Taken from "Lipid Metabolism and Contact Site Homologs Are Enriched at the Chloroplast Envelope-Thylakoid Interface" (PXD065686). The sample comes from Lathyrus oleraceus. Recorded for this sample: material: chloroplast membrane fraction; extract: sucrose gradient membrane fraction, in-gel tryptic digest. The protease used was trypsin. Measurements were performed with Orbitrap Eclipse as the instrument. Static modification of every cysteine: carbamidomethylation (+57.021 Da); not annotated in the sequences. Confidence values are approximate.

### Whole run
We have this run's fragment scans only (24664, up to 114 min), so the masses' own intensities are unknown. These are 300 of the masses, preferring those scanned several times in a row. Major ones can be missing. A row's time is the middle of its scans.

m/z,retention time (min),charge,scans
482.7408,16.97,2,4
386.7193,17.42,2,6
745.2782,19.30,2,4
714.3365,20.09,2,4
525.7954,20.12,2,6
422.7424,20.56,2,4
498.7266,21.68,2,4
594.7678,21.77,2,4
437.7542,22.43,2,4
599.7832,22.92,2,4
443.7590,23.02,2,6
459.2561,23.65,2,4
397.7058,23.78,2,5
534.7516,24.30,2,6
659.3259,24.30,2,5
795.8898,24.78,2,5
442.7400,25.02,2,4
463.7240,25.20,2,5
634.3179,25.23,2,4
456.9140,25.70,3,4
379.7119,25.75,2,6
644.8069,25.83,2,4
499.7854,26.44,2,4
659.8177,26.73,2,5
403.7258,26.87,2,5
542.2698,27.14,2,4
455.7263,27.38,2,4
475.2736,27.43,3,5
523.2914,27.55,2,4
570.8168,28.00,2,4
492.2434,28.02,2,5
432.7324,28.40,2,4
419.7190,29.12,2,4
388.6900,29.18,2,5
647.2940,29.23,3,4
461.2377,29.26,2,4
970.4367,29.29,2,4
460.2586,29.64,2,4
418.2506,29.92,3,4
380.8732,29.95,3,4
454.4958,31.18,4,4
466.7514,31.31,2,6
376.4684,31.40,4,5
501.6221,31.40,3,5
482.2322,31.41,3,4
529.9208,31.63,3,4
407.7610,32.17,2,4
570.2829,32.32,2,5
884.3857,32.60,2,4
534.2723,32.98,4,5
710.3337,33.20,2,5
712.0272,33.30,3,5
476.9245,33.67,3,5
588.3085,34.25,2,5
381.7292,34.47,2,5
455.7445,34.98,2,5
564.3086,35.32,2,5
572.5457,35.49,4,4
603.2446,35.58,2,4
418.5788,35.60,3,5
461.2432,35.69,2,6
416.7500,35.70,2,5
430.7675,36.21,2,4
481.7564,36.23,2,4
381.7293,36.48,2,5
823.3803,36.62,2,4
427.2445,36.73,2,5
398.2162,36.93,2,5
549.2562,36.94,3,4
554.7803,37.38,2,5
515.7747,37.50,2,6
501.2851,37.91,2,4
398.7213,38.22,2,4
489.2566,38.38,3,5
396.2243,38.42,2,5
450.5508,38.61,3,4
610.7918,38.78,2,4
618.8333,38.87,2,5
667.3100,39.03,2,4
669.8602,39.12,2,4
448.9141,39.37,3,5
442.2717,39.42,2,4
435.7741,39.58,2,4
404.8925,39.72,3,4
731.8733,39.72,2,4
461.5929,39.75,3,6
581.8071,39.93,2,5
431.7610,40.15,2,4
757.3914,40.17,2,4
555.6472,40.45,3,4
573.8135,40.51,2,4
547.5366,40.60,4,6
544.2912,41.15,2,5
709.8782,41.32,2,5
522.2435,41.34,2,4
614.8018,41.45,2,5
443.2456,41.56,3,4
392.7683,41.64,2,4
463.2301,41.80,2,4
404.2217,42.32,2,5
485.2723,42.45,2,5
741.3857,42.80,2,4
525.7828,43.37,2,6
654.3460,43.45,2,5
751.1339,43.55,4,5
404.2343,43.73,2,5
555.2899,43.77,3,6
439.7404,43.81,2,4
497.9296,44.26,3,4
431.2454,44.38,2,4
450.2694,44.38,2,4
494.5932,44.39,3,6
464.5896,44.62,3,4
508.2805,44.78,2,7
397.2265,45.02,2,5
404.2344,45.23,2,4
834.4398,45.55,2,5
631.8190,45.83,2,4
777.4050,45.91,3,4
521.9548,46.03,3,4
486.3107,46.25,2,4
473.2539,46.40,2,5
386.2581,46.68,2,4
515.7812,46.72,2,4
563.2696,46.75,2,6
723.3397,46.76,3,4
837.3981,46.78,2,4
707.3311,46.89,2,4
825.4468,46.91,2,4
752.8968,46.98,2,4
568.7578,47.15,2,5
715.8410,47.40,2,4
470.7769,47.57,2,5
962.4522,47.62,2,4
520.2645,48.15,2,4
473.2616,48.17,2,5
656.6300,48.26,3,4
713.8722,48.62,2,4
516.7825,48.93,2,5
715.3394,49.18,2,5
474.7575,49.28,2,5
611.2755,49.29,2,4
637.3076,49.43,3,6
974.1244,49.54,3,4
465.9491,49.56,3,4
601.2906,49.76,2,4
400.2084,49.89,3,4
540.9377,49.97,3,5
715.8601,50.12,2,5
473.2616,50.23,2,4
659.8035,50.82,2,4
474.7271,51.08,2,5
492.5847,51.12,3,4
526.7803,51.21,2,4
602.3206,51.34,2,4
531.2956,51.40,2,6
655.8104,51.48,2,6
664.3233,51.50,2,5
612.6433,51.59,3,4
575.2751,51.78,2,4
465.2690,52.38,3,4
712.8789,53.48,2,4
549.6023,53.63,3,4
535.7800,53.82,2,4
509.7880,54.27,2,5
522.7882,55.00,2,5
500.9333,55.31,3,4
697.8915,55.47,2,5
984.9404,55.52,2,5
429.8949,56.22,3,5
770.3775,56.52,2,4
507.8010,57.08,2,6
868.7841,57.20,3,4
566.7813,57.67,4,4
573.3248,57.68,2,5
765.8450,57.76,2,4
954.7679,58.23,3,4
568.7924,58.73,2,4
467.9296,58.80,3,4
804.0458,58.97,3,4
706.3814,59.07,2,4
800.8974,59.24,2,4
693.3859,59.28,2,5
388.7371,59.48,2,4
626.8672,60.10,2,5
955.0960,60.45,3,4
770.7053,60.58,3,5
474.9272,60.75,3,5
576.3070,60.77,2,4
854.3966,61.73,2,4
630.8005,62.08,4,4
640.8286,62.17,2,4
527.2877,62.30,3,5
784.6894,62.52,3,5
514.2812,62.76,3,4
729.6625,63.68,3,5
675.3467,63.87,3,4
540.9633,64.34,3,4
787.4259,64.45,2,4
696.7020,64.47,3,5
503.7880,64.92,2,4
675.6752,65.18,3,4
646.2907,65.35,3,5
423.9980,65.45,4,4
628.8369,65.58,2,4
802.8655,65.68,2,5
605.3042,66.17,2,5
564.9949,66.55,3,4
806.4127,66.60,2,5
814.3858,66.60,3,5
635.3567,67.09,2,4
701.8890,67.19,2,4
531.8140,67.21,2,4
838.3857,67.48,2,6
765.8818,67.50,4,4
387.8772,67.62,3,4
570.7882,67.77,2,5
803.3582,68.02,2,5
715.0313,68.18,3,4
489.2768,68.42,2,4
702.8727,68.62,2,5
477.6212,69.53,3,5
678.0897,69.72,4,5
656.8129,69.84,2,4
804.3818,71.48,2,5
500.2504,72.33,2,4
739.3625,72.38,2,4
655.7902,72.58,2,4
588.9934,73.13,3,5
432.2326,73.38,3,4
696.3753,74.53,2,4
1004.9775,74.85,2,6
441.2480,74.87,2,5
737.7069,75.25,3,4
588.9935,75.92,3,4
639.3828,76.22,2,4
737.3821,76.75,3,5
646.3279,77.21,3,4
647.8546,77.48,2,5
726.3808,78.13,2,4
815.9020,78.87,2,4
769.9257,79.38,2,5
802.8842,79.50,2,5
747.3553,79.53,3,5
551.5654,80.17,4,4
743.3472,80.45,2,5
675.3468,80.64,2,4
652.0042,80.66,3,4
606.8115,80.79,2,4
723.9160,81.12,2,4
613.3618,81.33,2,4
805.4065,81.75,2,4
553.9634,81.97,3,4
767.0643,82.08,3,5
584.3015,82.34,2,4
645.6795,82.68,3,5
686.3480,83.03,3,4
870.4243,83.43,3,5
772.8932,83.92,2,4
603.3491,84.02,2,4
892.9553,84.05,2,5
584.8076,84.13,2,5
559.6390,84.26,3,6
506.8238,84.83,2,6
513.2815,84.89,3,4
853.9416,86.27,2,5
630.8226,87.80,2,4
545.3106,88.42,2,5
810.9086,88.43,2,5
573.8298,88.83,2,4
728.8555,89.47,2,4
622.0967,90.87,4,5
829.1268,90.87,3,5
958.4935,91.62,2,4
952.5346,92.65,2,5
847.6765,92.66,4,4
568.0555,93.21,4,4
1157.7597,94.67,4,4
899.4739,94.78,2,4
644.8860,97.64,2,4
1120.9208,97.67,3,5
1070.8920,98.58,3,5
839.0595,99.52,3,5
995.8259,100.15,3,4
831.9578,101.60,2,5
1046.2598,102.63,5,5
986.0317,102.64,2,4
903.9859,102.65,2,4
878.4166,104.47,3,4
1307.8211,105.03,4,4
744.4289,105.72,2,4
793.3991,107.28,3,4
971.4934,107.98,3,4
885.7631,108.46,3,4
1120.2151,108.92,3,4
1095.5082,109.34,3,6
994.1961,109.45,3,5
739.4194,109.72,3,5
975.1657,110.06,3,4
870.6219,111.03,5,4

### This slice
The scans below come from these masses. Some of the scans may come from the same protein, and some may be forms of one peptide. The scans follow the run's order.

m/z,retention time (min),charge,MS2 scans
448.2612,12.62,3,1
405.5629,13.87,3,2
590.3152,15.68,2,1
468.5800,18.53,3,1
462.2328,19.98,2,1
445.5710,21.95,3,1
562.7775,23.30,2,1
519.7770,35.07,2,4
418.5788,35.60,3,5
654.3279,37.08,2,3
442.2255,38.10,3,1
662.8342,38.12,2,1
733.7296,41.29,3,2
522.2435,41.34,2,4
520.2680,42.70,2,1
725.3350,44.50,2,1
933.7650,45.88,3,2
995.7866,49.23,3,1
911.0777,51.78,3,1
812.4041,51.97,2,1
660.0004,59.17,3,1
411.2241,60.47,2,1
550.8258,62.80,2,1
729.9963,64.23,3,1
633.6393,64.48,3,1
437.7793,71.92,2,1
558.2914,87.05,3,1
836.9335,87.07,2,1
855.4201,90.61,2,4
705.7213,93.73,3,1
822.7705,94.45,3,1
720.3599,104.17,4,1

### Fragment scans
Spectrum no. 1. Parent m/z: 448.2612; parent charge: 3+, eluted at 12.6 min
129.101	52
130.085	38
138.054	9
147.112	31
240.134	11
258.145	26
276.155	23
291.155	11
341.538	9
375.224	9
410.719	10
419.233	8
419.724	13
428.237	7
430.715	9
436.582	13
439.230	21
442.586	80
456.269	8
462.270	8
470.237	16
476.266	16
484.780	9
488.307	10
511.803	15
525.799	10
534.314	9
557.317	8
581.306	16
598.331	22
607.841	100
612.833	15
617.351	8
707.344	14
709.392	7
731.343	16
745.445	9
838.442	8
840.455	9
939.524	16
Peptide matches:
  KTRPDKELVEK - confident, 99%
Protein: Protein TIC110, chloroplastic (KIW84_021671, A0A9D5B4A8)
Ion assignments: 147.112 -> y1, 276.155 -> y2, 375.224 -> y3, 488.307 -> y4, 617.351 -> y5, 745.445 -> y6, 557.317 -> y9++, 607.841 -> y10++, 598.331 -> b5, 428.237 -> b7++, 484.780 -> b8++, 534.314 -> b9++, 129.101 -> y1-H2O, 130.085 -> y1-NH3, 258.145 -> y2-H2O, 581.306 -> b5-NH3, 291.155 -> b5-NH3++, 709.392 -> b6-NH3, 838.442 -> b7-NH3, 419.233 -> b7-H2O++, 419.724 -> b7-NH3++, 476.266 -> b8-NH3++, 525.799 -> b9-NH3++, 442.586 -> prec-NH3+++, 470.237 -> int(TRPD)

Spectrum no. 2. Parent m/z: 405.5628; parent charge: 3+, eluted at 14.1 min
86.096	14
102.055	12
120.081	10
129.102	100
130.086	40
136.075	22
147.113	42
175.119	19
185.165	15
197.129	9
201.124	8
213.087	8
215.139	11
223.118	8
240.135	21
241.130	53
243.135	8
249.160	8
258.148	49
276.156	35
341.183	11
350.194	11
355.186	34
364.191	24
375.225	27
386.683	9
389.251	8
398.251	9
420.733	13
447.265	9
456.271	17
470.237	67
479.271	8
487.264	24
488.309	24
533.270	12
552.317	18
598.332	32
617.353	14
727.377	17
Relative to scan 1, the neutral mass is about 128.10 Da lighter. Recurring here: that scan's y1, y2, y3, y4 and y5. Moved by the same mass, divided by the ion's charge: scan 1's b5 to 470.237 (b4 here), b7++ to 364.191 (b6++ here), b8++ to 420.733 (b7++ here).
Peptide matches:
  TRPDKELVEK - confident, 99%
Protein: Protein TIC110, chloroplastic (KIW84_021671, A0A9D5B4A8)
Ion assignments: 147.113 -> y1, 276.156 -> y2, 375.225 -> y3, 488.309 -> y4, 617.353 -> y5, 479.271 -> y8++, 470.237 -> b4, 598.332 -> b5, 727.377 -> b6, 364.191 -> b6++, 420.733 -> b7++, 129.102 -> y1-H2O, 130.086 -> y1-NH3, 258.148 -> y2-H2O, 241.130 -> b2-NH3, 355.186 -> b6-H2O++, 213.087 -> int(PD), 215.139 -> int(EL-CO), 243.135 -> int(EL), 341.183 -> int(PDK), 86.096 -> Imm-L/I, 102.055 -> Imm-E

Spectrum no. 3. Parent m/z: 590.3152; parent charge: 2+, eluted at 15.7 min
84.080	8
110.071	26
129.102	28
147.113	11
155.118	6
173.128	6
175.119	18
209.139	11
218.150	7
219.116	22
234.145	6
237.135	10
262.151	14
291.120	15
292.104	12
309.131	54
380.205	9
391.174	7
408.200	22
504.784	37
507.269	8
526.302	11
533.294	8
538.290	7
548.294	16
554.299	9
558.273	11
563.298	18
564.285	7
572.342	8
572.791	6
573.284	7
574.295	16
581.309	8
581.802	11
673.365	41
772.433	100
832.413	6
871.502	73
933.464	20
Peptide matches:
  NGHVVVNGVER - confident, 99%
Protein: signal peptidase I (KIW84_070406, A0A9D4ZUE7)
Ion assignments: 175.119 -> y1, 574.295 -> y5, 673.365 -> y6, 772.433 -> y7, 871.502 -> y8, 504.784 -> y9++, 533.294 -> y10++, 309.131 -> b3, 408.200 -> b4, 507.269 -> b5, 291.120 -> b3-H2O, 292.104 -> b3-NH3, 391.174 -> b4-NH3, 380.205 -> a4, 581.309 -> prec-H2O++, 581.802 -> prec-NH3++, 209.139 -> int(HV-CO), 237.135 -> int(HV), 110.071 -> Imm-H

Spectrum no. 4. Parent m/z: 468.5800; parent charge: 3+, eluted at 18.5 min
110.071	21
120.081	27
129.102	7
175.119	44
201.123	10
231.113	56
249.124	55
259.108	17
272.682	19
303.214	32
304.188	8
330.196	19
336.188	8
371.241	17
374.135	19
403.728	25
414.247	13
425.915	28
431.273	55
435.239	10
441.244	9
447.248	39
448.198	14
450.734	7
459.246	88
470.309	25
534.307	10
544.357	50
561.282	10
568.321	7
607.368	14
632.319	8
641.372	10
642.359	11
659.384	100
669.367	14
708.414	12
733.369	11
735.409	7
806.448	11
Peptide matches:
  RGSM(+15.99)LATHVLM(+15.99)R - fairly confident, 90%
Protein: NTF2-like domain-containing protein (KIW84_064664, A0A9D4WEY6)
Ion assignments: 175.119 -> y1, 435.239 -> y3, 534.307 -> y4, 336.188 -> y5++, 448.198 -> b4, 561.282 -> b5, 632.319 -> b6, 733.369 -> b7, 371.241 -> y3-CH4SO, 470.309 -> y4-CH4SO, 607.368 -> y5-CH4SO, 304.188 -> y5-CH4SO++, 708.414 -> y6-CH4SO, 568.321 -> b6-CH4SO, 669.367 -> b7-CH4SO, 447.248 -> prec-CH4SO+++, 110.071 -> Imm-H
Looks chimeric with: EFDLQKR (2+), giving 303.214 -> y2, 431.273 -> y3, 544.357 -> y4, 659.384 -> y5, 806.448 -> y6

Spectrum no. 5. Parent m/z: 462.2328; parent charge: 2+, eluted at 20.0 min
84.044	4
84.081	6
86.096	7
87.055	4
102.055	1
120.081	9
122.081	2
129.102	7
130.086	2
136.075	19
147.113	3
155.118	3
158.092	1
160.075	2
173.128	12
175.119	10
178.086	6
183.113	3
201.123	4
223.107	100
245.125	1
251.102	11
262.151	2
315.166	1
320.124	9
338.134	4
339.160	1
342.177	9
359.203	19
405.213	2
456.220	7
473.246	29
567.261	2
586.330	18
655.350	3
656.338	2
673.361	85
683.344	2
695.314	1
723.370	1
Peptide matches:
  SYSINPSR - confident, 99%
Protein: Alpha/beta hydrolase domain-containing protein wav2 (KIW84_040619, A0A9D4XAI6)
Ion assignments: 175.119 -> y1, 262.151 -> y2, 359.203 -> y3, 473.246 -> y4, 586.330 -> y5, 673.361 -> y6, 251.102 -> b2, 338.134 -> b3, 158.092 -> y1-NH3, 245.125 -> y2-NH3, 342.177 -> y3-NH3, 456.220 -> y4-NH3, 655.350 -> y6-H2O, 656.338 -> y6-NH3, 320.124 -> b3-H2O, 223.107 -> a2, 173.128 -> int(SI-CO), 183.113 -> int(SI-H2O), 201.123 -> int(SI), 315.166 -> int(SIN), 86.096 -> Imm-L/I, 87.055 -> Imm-N, 136.075 -> Imm-Y

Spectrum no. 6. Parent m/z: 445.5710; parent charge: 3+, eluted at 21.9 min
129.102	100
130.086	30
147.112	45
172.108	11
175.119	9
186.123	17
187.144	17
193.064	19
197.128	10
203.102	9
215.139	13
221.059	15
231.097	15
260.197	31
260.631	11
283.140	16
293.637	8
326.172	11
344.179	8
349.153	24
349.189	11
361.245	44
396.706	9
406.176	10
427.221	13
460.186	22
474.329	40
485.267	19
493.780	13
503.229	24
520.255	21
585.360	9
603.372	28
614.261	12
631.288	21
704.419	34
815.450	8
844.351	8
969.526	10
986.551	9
Peptide matches:
  M(+31.99)GKPGQTEITLK - fairly confident, 90%
Protein: Protein TIC110, chloroplastic (KIW84_021671, A0A9D5B4A8)
Ion assignments: 147.112 -> y1, 260.197 -> y2, 361.245 -> y3, 474.329 -> y4, 603.372 -> y5, 704.419 -> y6, 986.551 -> y9, 493.780 -> y9++, 221.059 -> b2, 349.153 -> b3, 503.229 -> b5, 631.288 -> b6, 129.102 -> y1-H2O, 130.086 -> y1-NH3, 585.360 -> y5-H2O, 815.450 -> y7-NH3, 969.526 -> y9-NH3, 485.267 -> y9-NH3++, 614.261 -> b6-NH3, 844.351 -> b8-NH3, 193.064 -> a2, 186.123 -> int(GK), 187.144 -> int(IT-CO), 197.128 -> int(IT-H2O), 203.102 -> int(TE-CO), 215.139 -> int(IT), 231.097 -> int(TE), 283.140 -> int(PGQ), 326.172 -> int(TEI-H2O), 344.179 -> int(TEI)

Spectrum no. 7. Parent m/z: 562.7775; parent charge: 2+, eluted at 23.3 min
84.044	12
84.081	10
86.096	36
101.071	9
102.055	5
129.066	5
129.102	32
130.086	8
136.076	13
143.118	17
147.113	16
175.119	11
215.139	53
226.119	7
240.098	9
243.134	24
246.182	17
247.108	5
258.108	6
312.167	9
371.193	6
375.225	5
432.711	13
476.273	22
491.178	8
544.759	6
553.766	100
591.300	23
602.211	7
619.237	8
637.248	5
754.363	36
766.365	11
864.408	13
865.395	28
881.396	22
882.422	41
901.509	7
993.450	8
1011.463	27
Peptide matches:
  IEQYN(+0.98)TEVK - confident, 99%
Protein: ATP synthase subunit alpha, chloroplastic (atpA, P08215)
Ion assignments: 147.113 -> y1, 246.182 -> y2, 375.225 -> y3, 476.273 -> y4, 591.300 -> y5, 754.363 -> y6, 882.422 -> y7, 1011.463 -> y8, 243.134 -> b2, 371.193 -> b3, 129.102 -> y1-H2O, 130.086 -> y1-NH3, 864.408 -> y7-H2O, 865.395 -> y7-NH3, 432.711 -> y7-H2O++, 993.450 -> y8-H2O, 215.139 -> a2, 240.098 -> int(EQ-H2O), 258.108 -> int(EQ), 84.044 -> Imm-E-H2O, 84.081 -> Imm-K-NH3, 86.096 -> Imm-L/I, 101.071 -> Imm-Q, 102.055 -> Imm-E, 136.076 -> Imm-Y

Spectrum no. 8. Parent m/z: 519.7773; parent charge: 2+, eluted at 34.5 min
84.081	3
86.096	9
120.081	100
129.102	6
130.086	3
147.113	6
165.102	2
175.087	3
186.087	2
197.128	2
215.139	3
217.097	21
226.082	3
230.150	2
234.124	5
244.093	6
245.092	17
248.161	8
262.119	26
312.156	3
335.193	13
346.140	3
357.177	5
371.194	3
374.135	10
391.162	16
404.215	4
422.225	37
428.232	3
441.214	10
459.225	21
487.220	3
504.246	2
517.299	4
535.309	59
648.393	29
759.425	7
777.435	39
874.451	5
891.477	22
Peptide matches:
  FNEIISSTK - confident, 99%
Protein: ATP synthase subunit alpha, chloroplastic (atpA, P08215)
Ion assignments: 147.113 -> y1, 248.161 -> y2, 335.193 -> y3, 422.225 -> y4, 535.309 -> y5, 648.393 -> y6, 777.435 -> y7, 891.477 -> y8, 262.119 -> b2, 391.162 -> b3, 504.246 -> b4, 129.102 -> y1-H2O, 130.086 -> y1-NH3, 230.150 -> y2-H2O, 404.215 -> y4-H2O, 517.299 -> y5-H2O, 759.425 -> y7-H2O, 874.451 -> y8-NH3, 245.092 -> b2-NH3, 374.135 -> b3-NH3, 487.220 -> b4-NH3, 234.124 -> a2, 226.082 -> int(NE-H2O), 244.093 -> int(NE), 357.177 -> int(NEI), 84.081 -> Imm-K-NH3, 86.096 -> Imm-L/I, 120.081 -> Imm-F

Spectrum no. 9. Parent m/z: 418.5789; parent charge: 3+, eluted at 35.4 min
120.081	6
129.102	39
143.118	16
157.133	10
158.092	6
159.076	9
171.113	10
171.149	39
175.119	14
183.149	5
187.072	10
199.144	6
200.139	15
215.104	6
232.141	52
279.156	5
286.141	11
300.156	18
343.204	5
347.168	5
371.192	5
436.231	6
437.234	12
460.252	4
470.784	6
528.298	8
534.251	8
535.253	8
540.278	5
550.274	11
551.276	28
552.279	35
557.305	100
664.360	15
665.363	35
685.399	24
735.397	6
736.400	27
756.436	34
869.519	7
Peptide matches:
  VVN(+0.98)ALAKPIDGR - confident, 99%
Protein: ATP synthase subunit alpha, chloroplastic (atpA, P08215)
Ion assignments: 175.119 -> y1, 232.141 -> y2, 347.168 -> y3, 460.252 -> y4, 557.305 -> y5, 279.156 -> y5++, 685.399 -> y6, 343.204 -> y6++, 756.436 -> y7, 869.519 -> y8, 470.784 -> y9++, 528.298 -> y10++, 199.144 -> b2, 158.092 -> y1-NH3, 540.278 -> y5-NH3, 171.149 -> a2, 159.076 -> int(N(+0.98)A-CO), 187.072 -> int(N(+0.98)A), 200.139 -> int(AK), 215.104 -> int(VN(+0.98)), 286.141 -> int(VN(+0.98)A), 300.156 -> int(N(+0.98)AL), 371.192 -> int(N(+0.98)ALA)

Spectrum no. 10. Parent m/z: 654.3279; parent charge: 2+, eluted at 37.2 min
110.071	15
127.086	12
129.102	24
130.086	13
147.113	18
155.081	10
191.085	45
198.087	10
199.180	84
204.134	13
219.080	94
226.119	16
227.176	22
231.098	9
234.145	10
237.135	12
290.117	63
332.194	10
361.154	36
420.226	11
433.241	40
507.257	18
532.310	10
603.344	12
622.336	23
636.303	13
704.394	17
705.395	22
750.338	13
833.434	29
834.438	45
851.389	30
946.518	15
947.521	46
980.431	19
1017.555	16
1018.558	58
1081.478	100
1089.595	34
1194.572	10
Peptide matches:
  IITETNESWSK - confident, 99%
Protein: inorganic diphosphatase (KIW84_015634, A0A9D5BRC8)
Ion assignments: 147.113 -> y1, 234.145 -> y2, 420.226 -> y3, 507.257 -> y4, 636.303 -> y5, 750.338 -> y6, 851.389 -> y7, 980.431 -> y8, 1081.478 -> y9, 1194.572 -> y10, 227.176 -> b2, 129.102 -> y1-H2O, 130.086 -> y1-NH3, 199.180 -> a2
Looks chimeric with: M(+15.99)AAAIETAVTQGK (2+), giving 204.134 -> y2, 219.080 -> b2, 290.117 -> b3, 332.194 -> y3, 361.154 -> b4, 433.241 -> y4, 532.310 -> y5, 603.344 -> y6, 704.394 -> y7, 833.434 -> y8, 946.518 -> y9, 1017.555 -> y10

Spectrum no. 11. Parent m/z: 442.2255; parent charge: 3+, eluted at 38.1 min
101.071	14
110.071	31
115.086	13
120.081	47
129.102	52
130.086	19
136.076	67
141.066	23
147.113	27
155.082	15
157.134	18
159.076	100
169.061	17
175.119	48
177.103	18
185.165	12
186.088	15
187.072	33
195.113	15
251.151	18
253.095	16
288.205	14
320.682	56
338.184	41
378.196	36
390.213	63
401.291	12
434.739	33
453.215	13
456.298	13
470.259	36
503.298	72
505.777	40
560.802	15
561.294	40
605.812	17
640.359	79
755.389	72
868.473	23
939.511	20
Peptide matches:
  DAQAALDHLSQR - confident, 99%
Protein: Alpha/beta hydrolase domain-containing protein wav2 (KIW84_040619, A0A9D4XAI6)
Ion assignments: 175.119 -> y1, 390.213 -> y3, 503.298 -> y4, 640.359 -> y5, 320.682 -> y5++, 755.389 -> y6, 378.196 -> y6++, 868.473 -> y7, 434.739 -> y7++, 939.511 -> y8, 470.259 -> y8++, 505.777 -> y9++, 187.072 -> b2, 560.802 -> y10-H2O++, 561.294 -> y10-NH3++, 169.061 -> b2-H2O, 159.076 -> a2, 251.151 -> int(HL), 253.095 -> int(DH), 338.184 -> int(HLS), 453.215 -> int(DHLS), 101.071 -> Imm-Q, 110.071 -> Imm-H

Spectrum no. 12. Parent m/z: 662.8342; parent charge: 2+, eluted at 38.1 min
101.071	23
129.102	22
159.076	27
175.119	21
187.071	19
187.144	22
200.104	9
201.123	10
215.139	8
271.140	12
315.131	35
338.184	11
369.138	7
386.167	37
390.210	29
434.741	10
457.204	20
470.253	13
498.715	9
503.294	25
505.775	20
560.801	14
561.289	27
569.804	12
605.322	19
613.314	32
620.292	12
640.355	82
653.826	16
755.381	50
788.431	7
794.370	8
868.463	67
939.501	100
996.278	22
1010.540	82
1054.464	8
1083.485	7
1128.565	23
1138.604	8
Same neutral mass as scan 11, in a different charge state and at about the same time. The peaks in common include scan 11's y4, y5, y6, y7, y7++, y8, y8++ and y9++.
Peptide matches:
  DAQAALDHLSQR - confident, 99%
Protein: Alpha/beta hydrolase domain-containing protein wav2 (KIW84_040619, A0A9D4XAI6)
Ion assignments: 175.119 -> y1, 390.210 -> y3, 503.294 -> y4, 640.355 -> y5, 755.381 -> y6, 868.463 -> y7, 434.741 -> y7++, 939.501 -> y8, 470.253 -> y8++, 1010.540 -> y9, 505.775 -> y9++, 1138.604 -> y10, 569.804 -> y10++, 605.322 -> y11++, 187.071 -> b2, 315.131 -> b3, 386.167 -> b4, 457.204 -> b5, 560.801 -> y10-H2O++, 561.289 -> y10-NH3++, 369.138 -> b4-NH3, 159.076 -> a2, 653.826 -> prec-H2O++, 200.104 -> int(AQ), 201.123 -> int(LS), 271.140 -> int(AQA), 338.184 -> int(HLS), 101.071 -> Imm-Q

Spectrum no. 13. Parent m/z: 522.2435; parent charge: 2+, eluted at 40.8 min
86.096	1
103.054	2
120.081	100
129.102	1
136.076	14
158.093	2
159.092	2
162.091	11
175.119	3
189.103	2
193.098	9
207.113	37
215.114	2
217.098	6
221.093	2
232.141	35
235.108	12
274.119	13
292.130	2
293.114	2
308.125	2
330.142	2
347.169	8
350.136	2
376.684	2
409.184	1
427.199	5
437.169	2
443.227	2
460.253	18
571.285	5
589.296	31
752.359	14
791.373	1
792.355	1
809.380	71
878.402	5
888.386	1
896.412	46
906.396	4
Peptide matches:
  FSGYELDGR - confident, 99%
Protein: RNA-binding protein cp31b (KIW84_041942, A0A9D4XEC0)
Ion assignments: 175.119 -> y1, 232.141 -> y2, 347.169 -> y3, 460.253 -> y4, 589.296 -> y5, 752.359 -> y6, 376.684 -> y6++, 809.380 -> y7, 896.412 -> y8, 235.108 -> b2, 292.130 -> b3, 158.093 -> y1-NH3, 215.114 -> y2-NH3, 330.142 -> y3-NH3, 443.227 -> y4-NH3, 571.285 -> y5-H2O, 791.373 -> y7-H2O, 792.355 -> y7-NH3, 878.402 -> y8-H2O, 217.098 -> b2-H2O, 274.119 -> b3-H2O, 207.113 -> a2, 193.098 -> int(GY-CO), 221.093 -> int(GY), 293.114 -> int(YE), 308.125 -> int(SGY), 350.136 -> int(GYE), 437.169 -> int(SGYE), 86.096 -> Imm-L/I, 120.081 -> Imm-F, 136.076 -> Imm-Y

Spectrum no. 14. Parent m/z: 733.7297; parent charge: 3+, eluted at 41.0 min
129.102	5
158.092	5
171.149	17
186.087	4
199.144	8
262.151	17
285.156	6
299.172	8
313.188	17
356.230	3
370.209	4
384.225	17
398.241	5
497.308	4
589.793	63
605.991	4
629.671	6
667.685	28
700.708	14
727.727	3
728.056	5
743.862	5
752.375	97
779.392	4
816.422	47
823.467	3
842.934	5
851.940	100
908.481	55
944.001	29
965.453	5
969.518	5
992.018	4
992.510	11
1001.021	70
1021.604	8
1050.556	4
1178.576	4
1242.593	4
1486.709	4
Peptide matches:
  VVNALAKPIDGRGEISTSESR - confident, 99%
Protein: ATP synthase subunit alpha, chloroplastic (atpA, P08215)
Ion assignments: 262.151 -> y2, 779.392 -> y7, 965.453 -> y9, 1178.576 -> y11, 589.793 -> y11++, 752.375 -> y14++, 816.422 -> y15++, 851.940 -> y16++, 908.481 -> y17++, 944.001 -> y18++, 629.671 -> y18+++, 1001.021 -> y19++, 667.685 -> y19+++, 1050.556 -> y20++, 700.708 -> y20+++, 199.144 -> b2, 313.188 -> b3, 384.225 -> b4, 497.308 -> b5, 1021.604 -> b10, 969.518 -> b19++, 158.092 -> y1-NH3, 1486.709 -> y14-NH3, 743.862 -> y14-NH3++, 842.934 -> y16-H2O++, 992.018 -> y19-H2O++, 992.510 -> y19-NH3++, 171.149 -> a2, 356.230 -> a4, 727.727 -> prec-H2O+++, 728.056 -> prec-NH3+++, 186.087 -> int(NA), 285.156 -> int(VNA), 299.172 -> int(NAL), 370.209 -> int(NALA), 398.241 -> int(VNAL)

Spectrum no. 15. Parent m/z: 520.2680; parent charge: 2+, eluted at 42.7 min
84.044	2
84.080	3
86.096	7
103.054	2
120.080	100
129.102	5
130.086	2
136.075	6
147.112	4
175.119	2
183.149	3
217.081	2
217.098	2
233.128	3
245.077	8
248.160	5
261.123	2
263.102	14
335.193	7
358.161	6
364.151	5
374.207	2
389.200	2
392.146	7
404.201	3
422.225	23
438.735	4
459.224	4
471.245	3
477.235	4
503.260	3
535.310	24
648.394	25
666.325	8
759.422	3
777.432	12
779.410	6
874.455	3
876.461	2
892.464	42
Against scan 8, this peptide measures about 0.98 Da heavier. The peaks in common include scan 8's y1, y2, y3, y4, y5, y6 and y7. Moved by the same mass: that scan's b2 to 263.102, b3 to 392.146, y8 to 892.464.
Peptide matches:
  FN(+0.98)EIISSTK - confident, 99%
Protein: ATP synthase subunit alpha, chloroplastic (atpA, P08215)
Ion assignments: 147.112 -> y1, 248.160 -> y2, 335.193 -> y3, 422.225 -> y4, 535.310 -> y5, 648.394 -> y6, 777.432 -> y7, 892.464 -> y8, 263.102 -> b2, 392.146 -> b3, 129.102 -> y1-H2O, 130.086 -> y1-NH3, 759.422 -> y7-H2O, 874.455 -> y8-H2O, 364.151 -> a3, 217.081 -> int(N(+0.98)E-CO), 245.077 -> int(N(+0.98)E), 358.161 -> int(N(+0.98)EI), 471.245 -> int(N(+0.98)EII), 84.044 -> Imm-E-H2O, 84.080 -> Imm-K-NH3, 86.096 -> Imm-L/I, 120.080 -> Imm-F

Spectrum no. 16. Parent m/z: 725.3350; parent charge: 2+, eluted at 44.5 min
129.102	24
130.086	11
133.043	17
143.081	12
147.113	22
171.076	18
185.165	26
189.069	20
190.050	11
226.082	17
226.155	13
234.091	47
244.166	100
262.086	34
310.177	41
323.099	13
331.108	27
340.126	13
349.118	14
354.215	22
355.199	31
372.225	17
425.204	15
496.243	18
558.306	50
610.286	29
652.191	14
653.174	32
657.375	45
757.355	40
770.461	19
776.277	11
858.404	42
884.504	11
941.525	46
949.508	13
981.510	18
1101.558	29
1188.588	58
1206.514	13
Peptide matches:
  CTSCGNIVWQPK - confident, 99%
Protein: Uncharacterized protein (KIW84_074711, A0A9D4VRY9)
Ion assignments: 147.113 -> y1, 244.166 -> y2, 372.225 -> y3, 558.306 -> y4, 657.375 -> y5, 770.461 -> y6, 884.504 -> y7, 941.525 -> y8, 1101.558 -> y9, 1188.588 -> y10, 262.086 -> b2, 349.118 -> b3, 1206.514 -> b10, 129.102 -> y1-H2O, 130.086 -> y1-NH3, 226.155 -> y2-H2O, 354.215 -> y3-H2O, 355.199 -> y3-NH3, 331.108 -> b3-H2O, 776.277 -> b7-NH3, 133.043 -> a1, 234.091 -> a2

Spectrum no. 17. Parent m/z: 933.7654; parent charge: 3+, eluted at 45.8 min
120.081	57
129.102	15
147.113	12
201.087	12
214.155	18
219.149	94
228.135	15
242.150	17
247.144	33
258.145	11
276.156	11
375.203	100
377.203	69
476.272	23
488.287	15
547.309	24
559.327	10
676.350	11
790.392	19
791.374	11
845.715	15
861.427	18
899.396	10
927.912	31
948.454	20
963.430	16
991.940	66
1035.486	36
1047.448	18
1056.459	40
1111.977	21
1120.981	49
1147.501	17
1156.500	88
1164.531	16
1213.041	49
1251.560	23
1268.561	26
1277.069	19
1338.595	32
Peptide matches:
  FVQLAEEGAGSEDKSSESSANEAVTEK - confident, 99%
Protein: RRM domain-containing protein (KIW84_051668, A0A9D4WMP7)
Ion assignments: 147.113 -> y1, 276.156 -> y2, 377.203 -> y3, 476.272 -> y4, 547.309 -> y5, 676.350 -> y6, 790.392 -> y7, 861.427 -> y8, 948.454 -> y9, 1035.486 -> y10, 1164.531 -> y11, 1251.560 -> y12, 1338.595 -> y13, 791.374 -> y15++, 899.396 -> y17++, 927.912 -> y18++, 963.430 -> y19++, 991.940 -> y20++, 1056.459 -> y21++, 1120.981 -> y22++, 1156.500 -> y23++, 1213.041 -> y24++, 1277.069 -> y25++, 247.144 -> b2, 375.203 -> b3, 488.287 -> b4, 559.327 -> b5, 129.102 -> y1-H2O, 258.145 -> y2-H2O, 1147.501 -> y11-NH3, 1047.448 -> y21-H2O++, 1111.977 -> y22-H2O++, 1268.561 -> y25-NH3++, 219.149 -> a2, 201.087 -> int(AE), 214.155 -> int(QL-CO), 228.135 -> int(VQ), 242.150 -> int(QL), 120.081 -> Imm-F

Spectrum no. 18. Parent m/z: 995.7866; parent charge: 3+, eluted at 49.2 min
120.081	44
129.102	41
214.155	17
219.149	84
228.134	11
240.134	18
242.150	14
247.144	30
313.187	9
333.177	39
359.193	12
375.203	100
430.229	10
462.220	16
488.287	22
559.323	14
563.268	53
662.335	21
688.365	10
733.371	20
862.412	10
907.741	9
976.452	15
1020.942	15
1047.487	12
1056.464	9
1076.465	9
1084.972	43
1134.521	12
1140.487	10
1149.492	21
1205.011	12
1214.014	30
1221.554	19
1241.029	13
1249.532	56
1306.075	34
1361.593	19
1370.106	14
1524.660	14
Relative to scan 17, the neutral mass is about 186.06 Da heavier. The peaks in common include that scan's b2, b3, b4 and b5. Moved by the same mass: that scan's y1 to 333.177 (y3 here), y2 to 462.220 (y4 here), y3 to 563.268 (y5 here), y4 to 662.335 (y6 here), y5 to 733.371 (y7 here).
Peptide matches:
  FVQLAEEGAGSEDKSSESSANEAVTEKAD - confident, 99%
Protein: RRM domain-containing protein (KIW84_051668, A0A9D4WMP7)
Ion assignments: 333.177 -> y3, 462.220 -> y4, 563.268 -> y5, 662.335 -> y6, 733.371 -> y7, 862.412 -> y8, 976.452 -> y9, 1047.487 -> y10, 1134.521 -> y11, 1221.554 -> y12, 1524.660 -> y15, 1020.942 -> y20++, 1056.464 -> y21++, 1084.972 -> y22++, 1149.492 -> y23++, 1214.014 -> y24++, 1249.532 -> y25++, 1306.075 -> y26++, 1370.106 -> y27++, 247.144 -> b2, 375.203 -> b3, 488.287 -> b4, 559.323 -> b5, 688.365 -> b6, 1076.465 -> y22-NH3++, 1140.487 -> y23-H2O++, 1205.011 -> y24-H2O++, 1241.029 -> y25-NH3++, 1361.593 -> y27-NH3++, 219.149 -> a2, 214.155 -> int(QL-CO), 228.134 -> int(VQ), 242.150 -> int(QL), 313.187 -> int(QLA), 359.193 -> int(TEK), 430.229 -> int(TEKA), 120.081 -> Imm-F

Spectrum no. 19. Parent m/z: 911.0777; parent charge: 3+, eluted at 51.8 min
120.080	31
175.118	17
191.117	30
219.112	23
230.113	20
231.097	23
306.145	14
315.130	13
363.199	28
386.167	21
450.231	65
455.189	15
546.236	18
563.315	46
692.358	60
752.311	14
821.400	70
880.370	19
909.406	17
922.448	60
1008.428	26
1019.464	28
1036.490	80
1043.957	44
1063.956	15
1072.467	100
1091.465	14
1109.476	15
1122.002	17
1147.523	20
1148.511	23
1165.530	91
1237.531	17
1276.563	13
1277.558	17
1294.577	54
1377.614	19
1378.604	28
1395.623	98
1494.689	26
Peptide matches:
  FASTSEEQQTQVTEENTEELSSTR - confident, 99%
Protein: RRM domain-containing protein (KIW84_051668, A0A9D4WMP7)
Ion assignments: 175.118 -> y1, 363.199 -> y3, 450.231 -> y4, 563.315 -> y5, 692.358 -> y6, 821.400 -> y7, 922.448 -> y8, 1036.490 -> y9, 1165.530 -> y10, 1294.577 -> y11, 1395.623 -> y12, 1494.689 -> y13, 219.112 -> b2, 306.145 -> b3, 752.311 -> b7, 880.370 -> b8, 1008.428 -> b9, 1109.476 -> b10, 1237.531 -> b11, 1019.464 -> y9-NH3, 1147.523 -> y10-H2O, 1148.511 -> y10-NH3, 1276.563 -> y11-H2O, 1277.558 -> y11-NH3, 1377.614 -> y12-H2O, 1378.604 -> y12-NH3, 1091.465 -> b10-H2O, 191.117 -> a2, 230.113 -> int(QT), 231.097 -> int(TE), 386.167 -> int(EQQ), 120.080 -> Imm-F

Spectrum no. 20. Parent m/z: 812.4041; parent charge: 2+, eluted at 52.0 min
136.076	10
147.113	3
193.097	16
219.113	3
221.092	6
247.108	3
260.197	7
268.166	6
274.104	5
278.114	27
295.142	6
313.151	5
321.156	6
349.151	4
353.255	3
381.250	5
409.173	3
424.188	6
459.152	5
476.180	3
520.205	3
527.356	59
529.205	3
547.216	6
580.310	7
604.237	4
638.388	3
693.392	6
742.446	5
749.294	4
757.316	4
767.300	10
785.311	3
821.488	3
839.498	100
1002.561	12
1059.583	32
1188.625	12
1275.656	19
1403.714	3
Peptide matches:
  GYGASEGYPSQPGIIK - confident, 99%
Protein: Alpha/beta hydrolase domain-containing protein wav2 (KIW84_040619, A0A9D4XAI6)
Ion assignments: 147.113 -> y1, 260.197 -> y2, 527.356 -> y5, 742.446 -> y7, 839.498 -> y8, 1002.561 -> y9, 1059.583 -> y10, 1188.625 -> y11, 1275.656 -> y12, 1403.714 -> y14, 221.092 -> b2, 278.114 -> b3, 349.151 -> b4, 785.311 -> b8, 638.388 -> y6-NH3, 821.488 -> y8-H2O, 547.216 -> b6-H2O, 604.237 -> b7-H2O, 767.300 -> b8-H2O, 193.097 -> a2, 321.156 -> a4, 757.316 -> a8, 268.166 -> int(PGI), 274.104 -> int(SEG), 295.142 -> int(PSQ-H2O), 313.151 -> int(PSQ), 381.250 -> int(PGII), 580.310 -> int(PSQPGI), 136.076 -> Imm-Y

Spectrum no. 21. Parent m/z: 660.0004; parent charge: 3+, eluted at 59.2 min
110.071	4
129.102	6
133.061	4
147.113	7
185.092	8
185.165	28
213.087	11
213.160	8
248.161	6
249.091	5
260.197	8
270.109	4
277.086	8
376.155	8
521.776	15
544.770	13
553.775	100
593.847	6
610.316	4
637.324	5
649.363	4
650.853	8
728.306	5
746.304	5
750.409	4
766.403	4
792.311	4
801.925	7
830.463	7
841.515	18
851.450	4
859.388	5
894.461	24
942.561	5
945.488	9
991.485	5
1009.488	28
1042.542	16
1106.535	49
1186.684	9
Peptide matches:
  M(+15.99)EVATDEPFTPIKQDIK - confident, 99%
Protein: inorganic diphosphatase (KIW84_015634, A0A9D5BRC8)
Ion assignments: 147.113 -> y1, 260.197 -> y2, 841.515 -> y7, 942.561 -> y8, 1186.684 -> y10, 593.847 -> y10++, 766.403 -> y13++, 801.925 -> y14++, 851.450 -> y15++, 277.086 -> b2, 376.155 -> b3, 792.311 -> b7, 129.102 -> y1-H2O, 649.363 -> y11-H2O++, 213.087 -> b2-CH4SO, 728.306 -> b7-CH4SO, 249.091 -> a2
Looks chimeric with: VLPDGSLM(+15.99)EITK (2+), giving 213.160 -> b2, 248.161 -> y2, 637.324 -> y5, 750.409 -> y6, 894.461 -> y8, 1009.488 -> y9, 1106.535 -> y10

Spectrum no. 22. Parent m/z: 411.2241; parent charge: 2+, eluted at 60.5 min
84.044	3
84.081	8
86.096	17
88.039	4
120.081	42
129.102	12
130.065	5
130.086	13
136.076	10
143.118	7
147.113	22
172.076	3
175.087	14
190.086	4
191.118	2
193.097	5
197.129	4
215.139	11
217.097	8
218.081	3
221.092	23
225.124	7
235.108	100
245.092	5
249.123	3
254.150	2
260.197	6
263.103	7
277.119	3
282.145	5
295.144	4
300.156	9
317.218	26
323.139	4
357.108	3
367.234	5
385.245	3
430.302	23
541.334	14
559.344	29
Peptide matches:
  DFEIGIK - confident, 99%
Protein: Uncharacterized protein (KIW84_074711, A0A9D4VRY9)
Ion assignments: 147.113 -> y1, 260.197 -> y2, 317.218 -> y3, 430.302 -> y4, 559.344 -> y5, 263.103 -> b2, 129.102 -> y1-H2O, 130.086 -> y1-NH3, 541.334 -> y5-H2O, 245.092 -> b2-H2O, 88.039 -> a1, 235.108 -> a2, 249.123 -> int(FE-CO), 277.119 -> int(FE), 282.145 -> int(EIG-H2O), 300.156 -> int(EIG), 84.044 -> Imm-E-H2O, 84.081 -> Imm-K-NH3, 86.096 -> Imm-L/I, 120.081 -> Imm-F

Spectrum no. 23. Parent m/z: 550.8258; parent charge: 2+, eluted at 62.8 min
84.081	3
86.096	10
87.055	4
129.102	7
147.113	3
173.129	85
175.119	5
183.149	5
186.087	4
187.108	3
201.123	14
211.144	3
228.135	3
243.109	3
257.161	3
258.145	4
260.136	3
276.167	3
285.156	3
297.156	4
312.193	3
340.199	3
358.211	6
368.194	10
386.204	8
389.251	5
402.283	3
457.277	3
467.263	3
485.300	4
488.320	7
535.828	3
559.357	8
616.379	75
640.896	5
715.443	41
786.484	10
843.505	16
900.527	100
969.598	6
Peptide matches:
  SLGGAVGAVLTR - confident, 99%
Protein: Alpha/beta hydrolase domain-containing protein wav2 (KIW84_040619, A0A9D4XAI6)
Ion assignments: 175.119 -> y1, 276.167 -> y2, 389.251 -> y3, 488.320 -> y4, 559.357 -> y5, 616.379 -> y6, 715.443 -> y7, 786.484 -> y8, 843.505 -> y9, 900.527 -> y10, 201.123 -> b2, 258.145 -> b3, 386.204 -> b5, 297.156 -> b4-H2O, 368.194 -> b5-H2O, 467.263 -> b6-H2O, 173.129 -> a2, 358.211 -> a5, 186.087 -> int(GGA), 228.135 -> int(LGG), 285.156 -> int(GGAV), 86.096 -> Imm-L/I

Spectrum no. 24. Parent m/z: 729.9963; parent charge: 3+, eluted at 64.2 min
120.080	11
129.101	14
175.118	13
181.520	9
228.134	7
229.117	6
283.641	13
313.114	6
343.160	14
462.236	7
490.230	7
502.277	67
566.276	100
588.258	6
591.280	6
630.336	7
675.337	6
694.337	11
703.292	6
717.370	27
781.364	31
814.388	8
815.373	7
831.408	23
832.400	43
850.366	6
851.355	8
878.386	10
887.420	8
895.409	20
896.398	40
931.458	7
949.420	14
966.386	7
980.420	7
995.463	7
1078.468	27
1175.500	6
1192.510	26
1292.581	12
Peptide matches: unknown

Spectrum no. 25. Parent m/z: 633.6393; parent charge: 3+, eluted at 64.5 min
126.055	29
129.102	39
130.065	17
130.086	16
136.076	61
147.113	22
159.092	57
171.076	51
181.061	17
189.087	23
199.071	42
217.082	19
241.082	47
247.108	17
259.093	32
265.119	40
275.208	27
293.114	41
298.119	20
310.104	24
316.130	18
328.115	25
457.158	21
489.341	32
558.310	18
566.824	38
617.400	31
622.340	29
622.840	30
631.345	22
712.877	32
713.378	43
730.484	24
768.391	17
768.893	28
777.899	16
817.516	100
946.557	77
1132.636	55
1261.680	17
Peptide matches:
  ESEEYEWESLQTLKK - confident, 99%
Protein: Protein TIC110, chloroplastic (KIW84_021671, A0A9D5B4A8)
Ion assignments: 147.113 -> y1, 275.208 -> y2, 489.341 -> y4, 617.400 -> y5, 730.484 -> y6, 817.516 -> y7, 946.557 -> y8, 1132.636 -> y9, 566.824 -> y9++, 1261.680 -> y10, 631.345 -> y10++, 712.877 -> y11++, 217.082 -> b2, 129.102 -> y1-H2O, 130.086 -> y1-NH3, 558.310 -> y9-NH3++, 622.340 -> y10-H2O++, 768.391 -> y12-H2O++, 199.071 -> b2-H2O, 328.115 -> b3-H2O, 457.158 -> b4-H2O, 189.087 -> a2, 241.082 -> int(EE-H2O), 259.093 -> int(EE), 265.119 -> int(EY-CO), 293.114 -> int(EY), 298.119 -> int(EW-H2O), 316.130 -> int(EW), 136.076 -> Imm-Y, 159.092 -> Imm-W, 622.840 -> y10-H2O++ 13C, 713.378 -> y11++ 13C, 768.893 -> y12-H2O++ 13C

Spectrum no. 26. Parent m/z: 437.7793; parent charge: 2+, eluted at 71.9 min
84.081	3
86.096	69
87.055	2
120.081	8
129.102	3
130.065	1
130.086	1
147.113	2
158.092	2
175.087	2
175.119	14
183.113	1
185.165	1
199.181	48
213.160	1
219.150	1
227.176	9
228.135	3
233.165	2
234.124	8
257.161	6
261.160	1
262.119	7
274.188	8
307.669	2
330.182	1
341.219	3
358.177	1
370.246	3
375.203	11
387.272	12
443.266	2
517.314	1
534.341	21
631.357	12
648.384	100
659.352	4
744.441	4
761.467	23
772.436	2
Peptide matches:
  LLNFIVR - confident, 99%
Protein: Alpha/beta hydrolase domain-containing protein wav2 (KIW84_040619, A0A9D4XAI6)
Ion assignments: 175.119 -> y1, 274.188 -> y2, 387.272 -> y3, 534.341 -> y4, 648.384 -> y5, 761.467 -> y6, 227.176 -> b2, 341.219 -> b3, 158.092 -> y1-NH3, 257.161 -> y2-NH3, 370.246 -> y3-NH3, 517.314 -> y4-NH3, 631.357 -> y5-NH3, 744.441 -> y6-NH3, 199.181 -> a2, 185.165 -> int(IV-CO), 213.160 -> int(IV), 228.135 -> int(LN), 233.165 -> int(FI-CO), 234.124 -> int(NF-CO), 261.160 -> int(FI), 262.119 -> int(NF), 375.203 -> int(LNF), 86.096 -> Imm-L/I, 87.055 -> Imm-N, 120.081 -> Imm-F

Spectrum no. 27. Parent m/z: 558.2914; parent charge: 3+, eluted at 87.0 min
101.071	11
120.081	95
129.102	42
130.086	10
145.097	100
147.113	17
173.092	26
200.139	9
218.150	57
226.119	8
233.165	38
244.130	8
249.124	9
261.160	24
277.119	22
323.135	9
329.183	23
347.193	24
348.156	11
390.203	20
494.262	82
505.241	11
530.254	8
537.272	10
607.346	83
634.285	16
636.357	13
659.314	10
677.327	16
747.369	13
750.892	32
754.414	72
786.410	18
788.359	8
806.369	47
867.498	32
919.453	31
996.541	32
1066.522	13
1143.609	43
Peptide matches:
  TANDKFELFLFEAK - confident, 99%
Protein: Uncharacterized protein (KIW84_074711, A0A9D4VRY9)
Ion assignments: 147.113 -> y1, 218.150 -> y2, 347.193 -> y3, 494.262 -> y4, 607.346 -> y5, 754.414 -> y6, 867.498 -> y7, 996.541 -> y8, 1143.609 -> y9, 636.357 -> y10++, 750.892 -> y12++, 786.410 -> y13++, 173.092 -> b2, 530.254 -> b5, 677.327 -> b6, 806.369 -> b7, 919.453 -> b8, 1066.522 -> b9, 129.102 -> y1-H2O, 130.086 -> y1-NH3, 200.139 -> y2-H2O, 329.183 -> y3-H2O, 659.314 -> b6-H2O, 788.359 -> b7-H2O, 145.097 -> a2, 233.165 -> int(LF-CO), 244.130 -> int(DK), 249.124 -> int(FE-CO), 261.160 -> int(LF), 277.119 -> int(FE), 348.156 -> int(FEA), 390.203 -> int(FEL), 505.241 -> int(NDKF), 537.272 -> int(FELF), 120.081 -> Imm-F

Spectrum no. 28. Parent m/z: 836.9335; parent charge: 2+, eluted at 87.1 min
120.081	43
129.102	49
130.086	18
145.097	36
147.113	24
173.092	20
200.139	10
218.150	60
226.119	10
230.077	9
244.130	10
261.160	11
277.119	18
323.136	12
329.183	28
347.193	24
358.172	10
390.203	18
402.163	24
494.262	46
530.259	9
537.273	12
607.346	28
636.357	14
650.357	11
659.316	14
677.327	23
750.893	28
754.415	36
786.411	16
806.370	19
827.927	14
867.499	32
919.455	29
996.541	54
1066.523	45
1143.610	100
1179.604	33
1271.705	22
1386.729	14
The same neutral mass as scan 27, at another charge and at about the same time. Shared peaks include that scan's y5, y6, y7, y8, y9, y10++, y12++ and y13++.
Peptide matches:
  TANDKFELFLFEAK - confident, 99%
Protein: Uncharacterized protein (KIW84_074711, A0A9D4VRY9)
Ion assignments: 147.113 -> y1, 218.150 -> y2, 347.193 -> y3, 494.262 -> y4, 607.346 -> y5, 754.415 -> y6, 867.499 -> y7, 996.541 -> y8, 1143.610 -> y9, 1271.705 -> y10, 636.357 -> y10++, 1386.729 -> y11, 750.893 -> y12++, 786.411 -> y13++, 173.092 -> b2, 402.163 -> b4, 530.259 -> b5, 677.327 -> b6, 806.370 -> b7, 919.455 -> b8, 1066.523 -> b9, 1179.604 -> b10, 129.102 -> y1-H2O, 130.086 -> y1-NH3, 200.139 -> y2-H2O, 329.183 -> y3-H2O, 659.316 -> b6-H2O, 145.097 -> a2, 827.927 -> prec-H2O++, 230.077 -> int(ND), 244.130 -> int(DK), 261.160 -> int(LF), 277.119 -> int(FE), 358.172 -> int(NDK), 390.203 -> int(FEL), 537.273 -> int(FELF), 120.081 -> Imm-F

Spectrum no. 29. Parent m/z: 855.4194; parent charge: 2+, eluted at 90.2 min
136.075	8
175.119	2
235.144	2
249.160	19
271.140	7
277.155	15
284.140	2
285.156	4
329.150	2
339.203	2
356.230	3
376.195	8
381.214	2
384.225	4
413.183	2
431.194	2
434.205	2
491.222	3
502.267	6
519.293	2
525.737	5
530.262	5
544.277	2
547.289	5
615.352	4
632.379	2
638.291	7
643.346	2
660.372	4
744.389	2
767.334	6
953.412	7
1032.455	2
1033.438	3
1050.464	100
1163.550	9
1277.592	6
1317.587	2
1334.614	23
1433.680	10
Peptide matches:
  IYVGNLPWEFDNSR - confident, 99%
Protein: RNA-binding protein cp31b (KIW84_041942, A0A9D4XEC0)
Ion assignments: 175.119 -> y1, 376.195 -> y3, 491.222 -> y4, 638.291 -> y5, 767.334 -> y6, 953.412 -> y7, 1050.464 -> y8, 525.737 -> y8++, 1163.550 -> y9, 1277.592 -> y10, 1334.614 -> y11, 1433.680 -> y12, 277.155 -> b2, 547.289 -> b5, 660.372 -> b6, 1032.455 -> y8-H2O, 1033.438 -> y8-NH3, 1317.587 -> y11-NH3, 530.262 -> b5-NH3, 643.346 -> b6-NH3, 249.160 -> a2, 519.293 -> a5, 632.379 -> a6, 271.140 -> int(VGN), 284.140 -> int(PW), 285.156 -> int(GNL), 384.225 -> int(VGNL), 413.183 -> int(PWE), 434.205 -> int(YVGN), 136.075 -> Imm-Y

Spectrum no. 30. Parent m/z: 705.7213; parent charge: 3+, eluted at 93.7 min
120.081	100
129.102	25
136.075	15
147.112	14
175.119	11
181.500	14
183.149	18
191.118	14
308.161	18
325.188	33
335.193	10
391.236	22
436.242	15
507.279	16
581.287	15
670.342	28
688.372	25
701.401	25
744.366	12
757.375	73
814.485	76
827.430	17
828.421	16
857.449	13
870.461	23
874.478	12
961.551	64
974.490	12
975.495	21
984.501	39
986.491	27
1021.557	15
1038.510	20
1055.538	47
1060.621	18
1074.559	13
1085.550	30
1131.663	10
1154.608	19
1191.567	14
Peptide matches:
  KPITFNLFVANLSYATTSK - confident, 99%
Protein: RRM domain-containing protein (KIW84_051668, A0A9D4WMP7)
Ion assignments: 147.112 -> y1, 335.193 -> y3, 436.242 -> y4, 507.279 -> y5, 670.342 -> y6, 757.375 -> y7, 870.461 -> y8, 984.501 -> y9, 1055.538 -> y10, 1154.608 -> y11, 701.401 -> b6, 814.485 -> b7, 961.551 -> b8, 1060.621 -> b9, 1131.663 -> b10, 129.102 -> y1-H2O, 1038.510 -> y10-NH3, 120.081 -> Imm-F, 136.075 -> Imm-Y
Looks chimeric with: NPIVELYM(+15.99)SLSK (2+), giving 325.188 -> b3, 744.366 -> y6, 857.449 -> y7, 986.491 -> y8, 1085.550 -> y9

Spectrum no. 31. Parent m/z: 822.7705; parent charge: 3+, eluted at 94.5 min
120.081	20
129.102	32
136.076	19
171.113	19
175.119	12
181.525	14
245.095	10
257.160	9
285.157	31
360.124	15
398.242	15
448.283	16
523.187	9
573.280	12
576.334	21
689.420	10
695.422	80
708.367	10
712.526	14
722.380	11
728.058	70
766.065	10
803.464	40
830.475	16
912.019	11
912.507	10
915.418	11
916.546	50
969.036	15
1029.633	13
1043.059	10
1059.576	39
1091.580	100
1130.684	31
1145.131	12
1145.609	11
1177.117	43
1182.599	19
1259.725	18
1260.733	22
Peptide matches: no confident match

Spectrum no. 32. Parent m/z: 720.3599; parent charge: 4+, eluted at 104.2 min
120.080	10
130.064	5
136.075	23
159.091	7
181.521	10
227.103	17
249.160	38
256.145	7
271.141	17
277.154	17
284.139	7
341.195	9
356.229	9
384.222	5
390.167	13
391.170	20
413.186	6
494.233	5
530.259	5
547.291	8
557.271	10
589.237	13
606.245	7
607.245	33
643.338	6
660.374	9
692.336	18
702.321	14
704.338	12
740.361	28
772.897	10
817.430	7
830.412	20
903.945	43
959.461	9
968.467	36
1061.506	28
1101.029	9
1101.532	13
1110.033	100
Compared with scan 29, the neutral mass is about 1168.59 Da heavier. The peaks in common include scan 29's b2, b5 and b6. Shifted by that mass, divided by the ion's charge: that scan's y8++ to 1110.033 (y18++ here).
Peptide matches:
  IYVGNLPWEFDNSRLEQLFSEHGK - confident, 99%
Protein: RNA-binding protein cp31b (KIW84_041942, A0A9D4XEC0)
Ion assignments: 341.195 -> y3, 557.271 -> y5, 704.338 -> y6, 817.430 -> y7, 772.897 -> y13++, 830.412 -> y14++, 903.945 -> y15++, 968.467 -> y16++, 1061.506 -> y17++, 1110.033 -> y18++, 740.361 -> y18+++, 277.154 -> b2, 547.291 -> b5, 660.374 -> b6, 959.461 -> y16-H2O++, 1101.029 -> y18-H2O++, 530.259 -> b5-NH3, 249.160 -> a2, 256.145 -> int(PW-CO), 271.141 -> int(VGN), 284.139 -> int(PW), 413.186 -> int(PWE), 120.080 -> Imm-F, 136.075 -> Imm-Y, 159.091 -> Imm-W, 1101.532 -> y18-H2O++ 13C

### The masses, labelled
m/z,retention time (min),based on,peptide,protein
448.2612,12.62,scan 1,KTRPDKELVEK,"Protein TIC110, chloroplastic (A0A9D5B4A8)"
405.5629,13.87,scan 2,TRPDKELVEK,"Protein TIC110, chloroplastic (A0A9D5B4A8)"
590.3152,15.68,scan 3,NGHVVVNGVER,signal peptidase I (A0A9D4ZUE7)
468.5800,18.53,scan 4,RGSM(+15.99)LATHVLM(+15.99)R,NTF2-like domain-containing protein (A0A9D4WEY6)
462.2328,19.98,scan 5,SYSINPSR,Alpha/beta hydrolase domain-containing protein wav2 (A0A9D4XAI6)
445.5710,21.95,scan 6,M(+31.99)GKPGQTEITLK,"Protein TIC110, chloroplastic (A0A9D5B4A8)"
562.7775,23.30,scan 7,IEQYN(+0.98)TEVK,atpA
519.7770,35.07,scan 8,FNEIISSTK,atpA
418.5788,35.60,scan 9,VVN(+0.98)ALAKPIDGR,atpA
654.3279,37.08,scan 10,IITETNESWSK,inorganic diphosphatase (A0A9D5BRC8)
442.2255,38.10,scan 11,DAQAALDHLSQR,Alpha/beta hydrolase domain-containing protein wav2 (A0A9D4XAI6)
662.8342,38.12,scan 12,DAQAALDHLSQR,Alpha/beta hydrolase domain-containing protein wav2 (A0A9D4XAI6)
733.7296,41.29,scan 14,VVNALAKPIDGRGEISTSESR,atpA
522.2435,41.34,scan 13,FSGYELDGR,RNA-binding protein cp31b (A0A9D4XEC0)
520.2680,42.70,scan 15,FN(+0.98)EIISSTK,atpA
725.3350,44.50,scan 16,CTSCGNIVWQPK,Uncharacterized protein (A0A9D4VRY9)
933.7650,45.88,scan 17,FVQLAEEGAGSEDKSSESSANEAVTEK,RRM domain-containing protein (A0A9D4WMP7)
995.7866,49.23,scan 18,FVQLAEEGAGSEDKSSESSANEAVTEKAD,RRM domain-containing protein (A0A9D4WMP7)
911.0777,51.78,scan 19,FASTSEEQQTQVTEENTEELSSTR,RRM domain-containing protein (A0A9D4WMP7)
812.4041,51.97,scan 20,GYGASEGYPSQPGIIK,Alpha/beta hydrolase domain-containing protein wav2 (A0A9D4XAI6)
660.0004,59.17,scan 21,M(+15.99)EVATDEPFTPIKQDIK,inorganic diphosphatase (A0A9D5BRC8)
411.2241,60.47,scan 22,DFEIGIK,Uncharacterized protein (A0A9D4VRY9)
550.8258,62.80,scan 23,SLGGAVGAVLTR,Alpha/beta hydrolase domain-containing protein wav2 (A0A9D4XAI6)
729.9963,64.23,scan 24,unknown,-
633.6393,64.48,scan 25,ESEEYEWESLQTLKK,"Protein TIC110, chloroplastic (A0A9D5B4A8)"
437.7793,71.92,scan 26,LLNFIVR,Alpha/beta hydrolase domain-containing protein wav2 (A0A9D4XAI6)
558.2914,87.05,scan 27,TANDKFELFLFEAK,Uncharacterized protein (A0A9D4VRY9)
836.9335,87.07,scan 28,TANDKFELFLFEAK,Uncharacterized protein (A0A9D4VRY9)
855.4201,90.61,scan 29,IYVGNLPWEFDNSR,RNA-binding protein cp31b (A0A9D4XEC0)
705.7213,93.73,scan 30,KPITFNLFVANLSYATTSK,RRM domain-containing protein (A0A9D4WMP7)
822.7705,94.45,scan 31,unknown,-
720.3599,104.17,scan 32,IYVGNLPWEFDNSRLEQLFSEHGK,RNA-binding protein cp31b (A0A9D4XEC0)

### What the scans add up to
- Scans 1, 2, 6 and 25: 4 peptides of Protein TIC110, chloroplastic (KIW84_021671, A0A9D5B4A8). These scans cover residues 656-692 of its 996 residues.
- Scans 5, 11, 12, 20, 23 and 26: 5 peptides of Alpha/beta hydrolase domain-containing protein wav2 (KIW84_040619, A0A9D4XAI6). These scans cover residues 42-49, 118-145, 159-170 and 213-219 of its 319 residues.
- Scans 7, 8, 9, 14 and 15: 4 peptides of ATP synthase subunit alpha, chloroplastic (atpA, P08215). These scans cover residues 17-25, 108-128 and 472-480 of its 501 residues.
- Scans 10 and 21: 2 peptides of inorganic diphosphatase (KIW84_015634, A0A9D5BRC8). These scans cover residues 110-126 and 267-277 of its 291 residues.
- Scans 13, 29 and 32: 3 peptides of RNA-binding protein cp31b (KIW84_041942, A0A9D4XEC0). These scans cover residues 174-182 and 210-233 of its 292 residues.
- Scans 16, 22, 27 and 28: 3 peptides of Uncharacterized protein (KIW84_074711, A0A9D4VRY9). These scans cover residues 90-103, 136-142 and 236-247 of its 277 residues.
- Scans 17, 18, 19 and 30: 4 peptides of RRM domain-containing protein (KIW84_051668, A0A9D4WMP7). These scans cover residues 74-97, 185-203 and 269-297 of its 297 residues.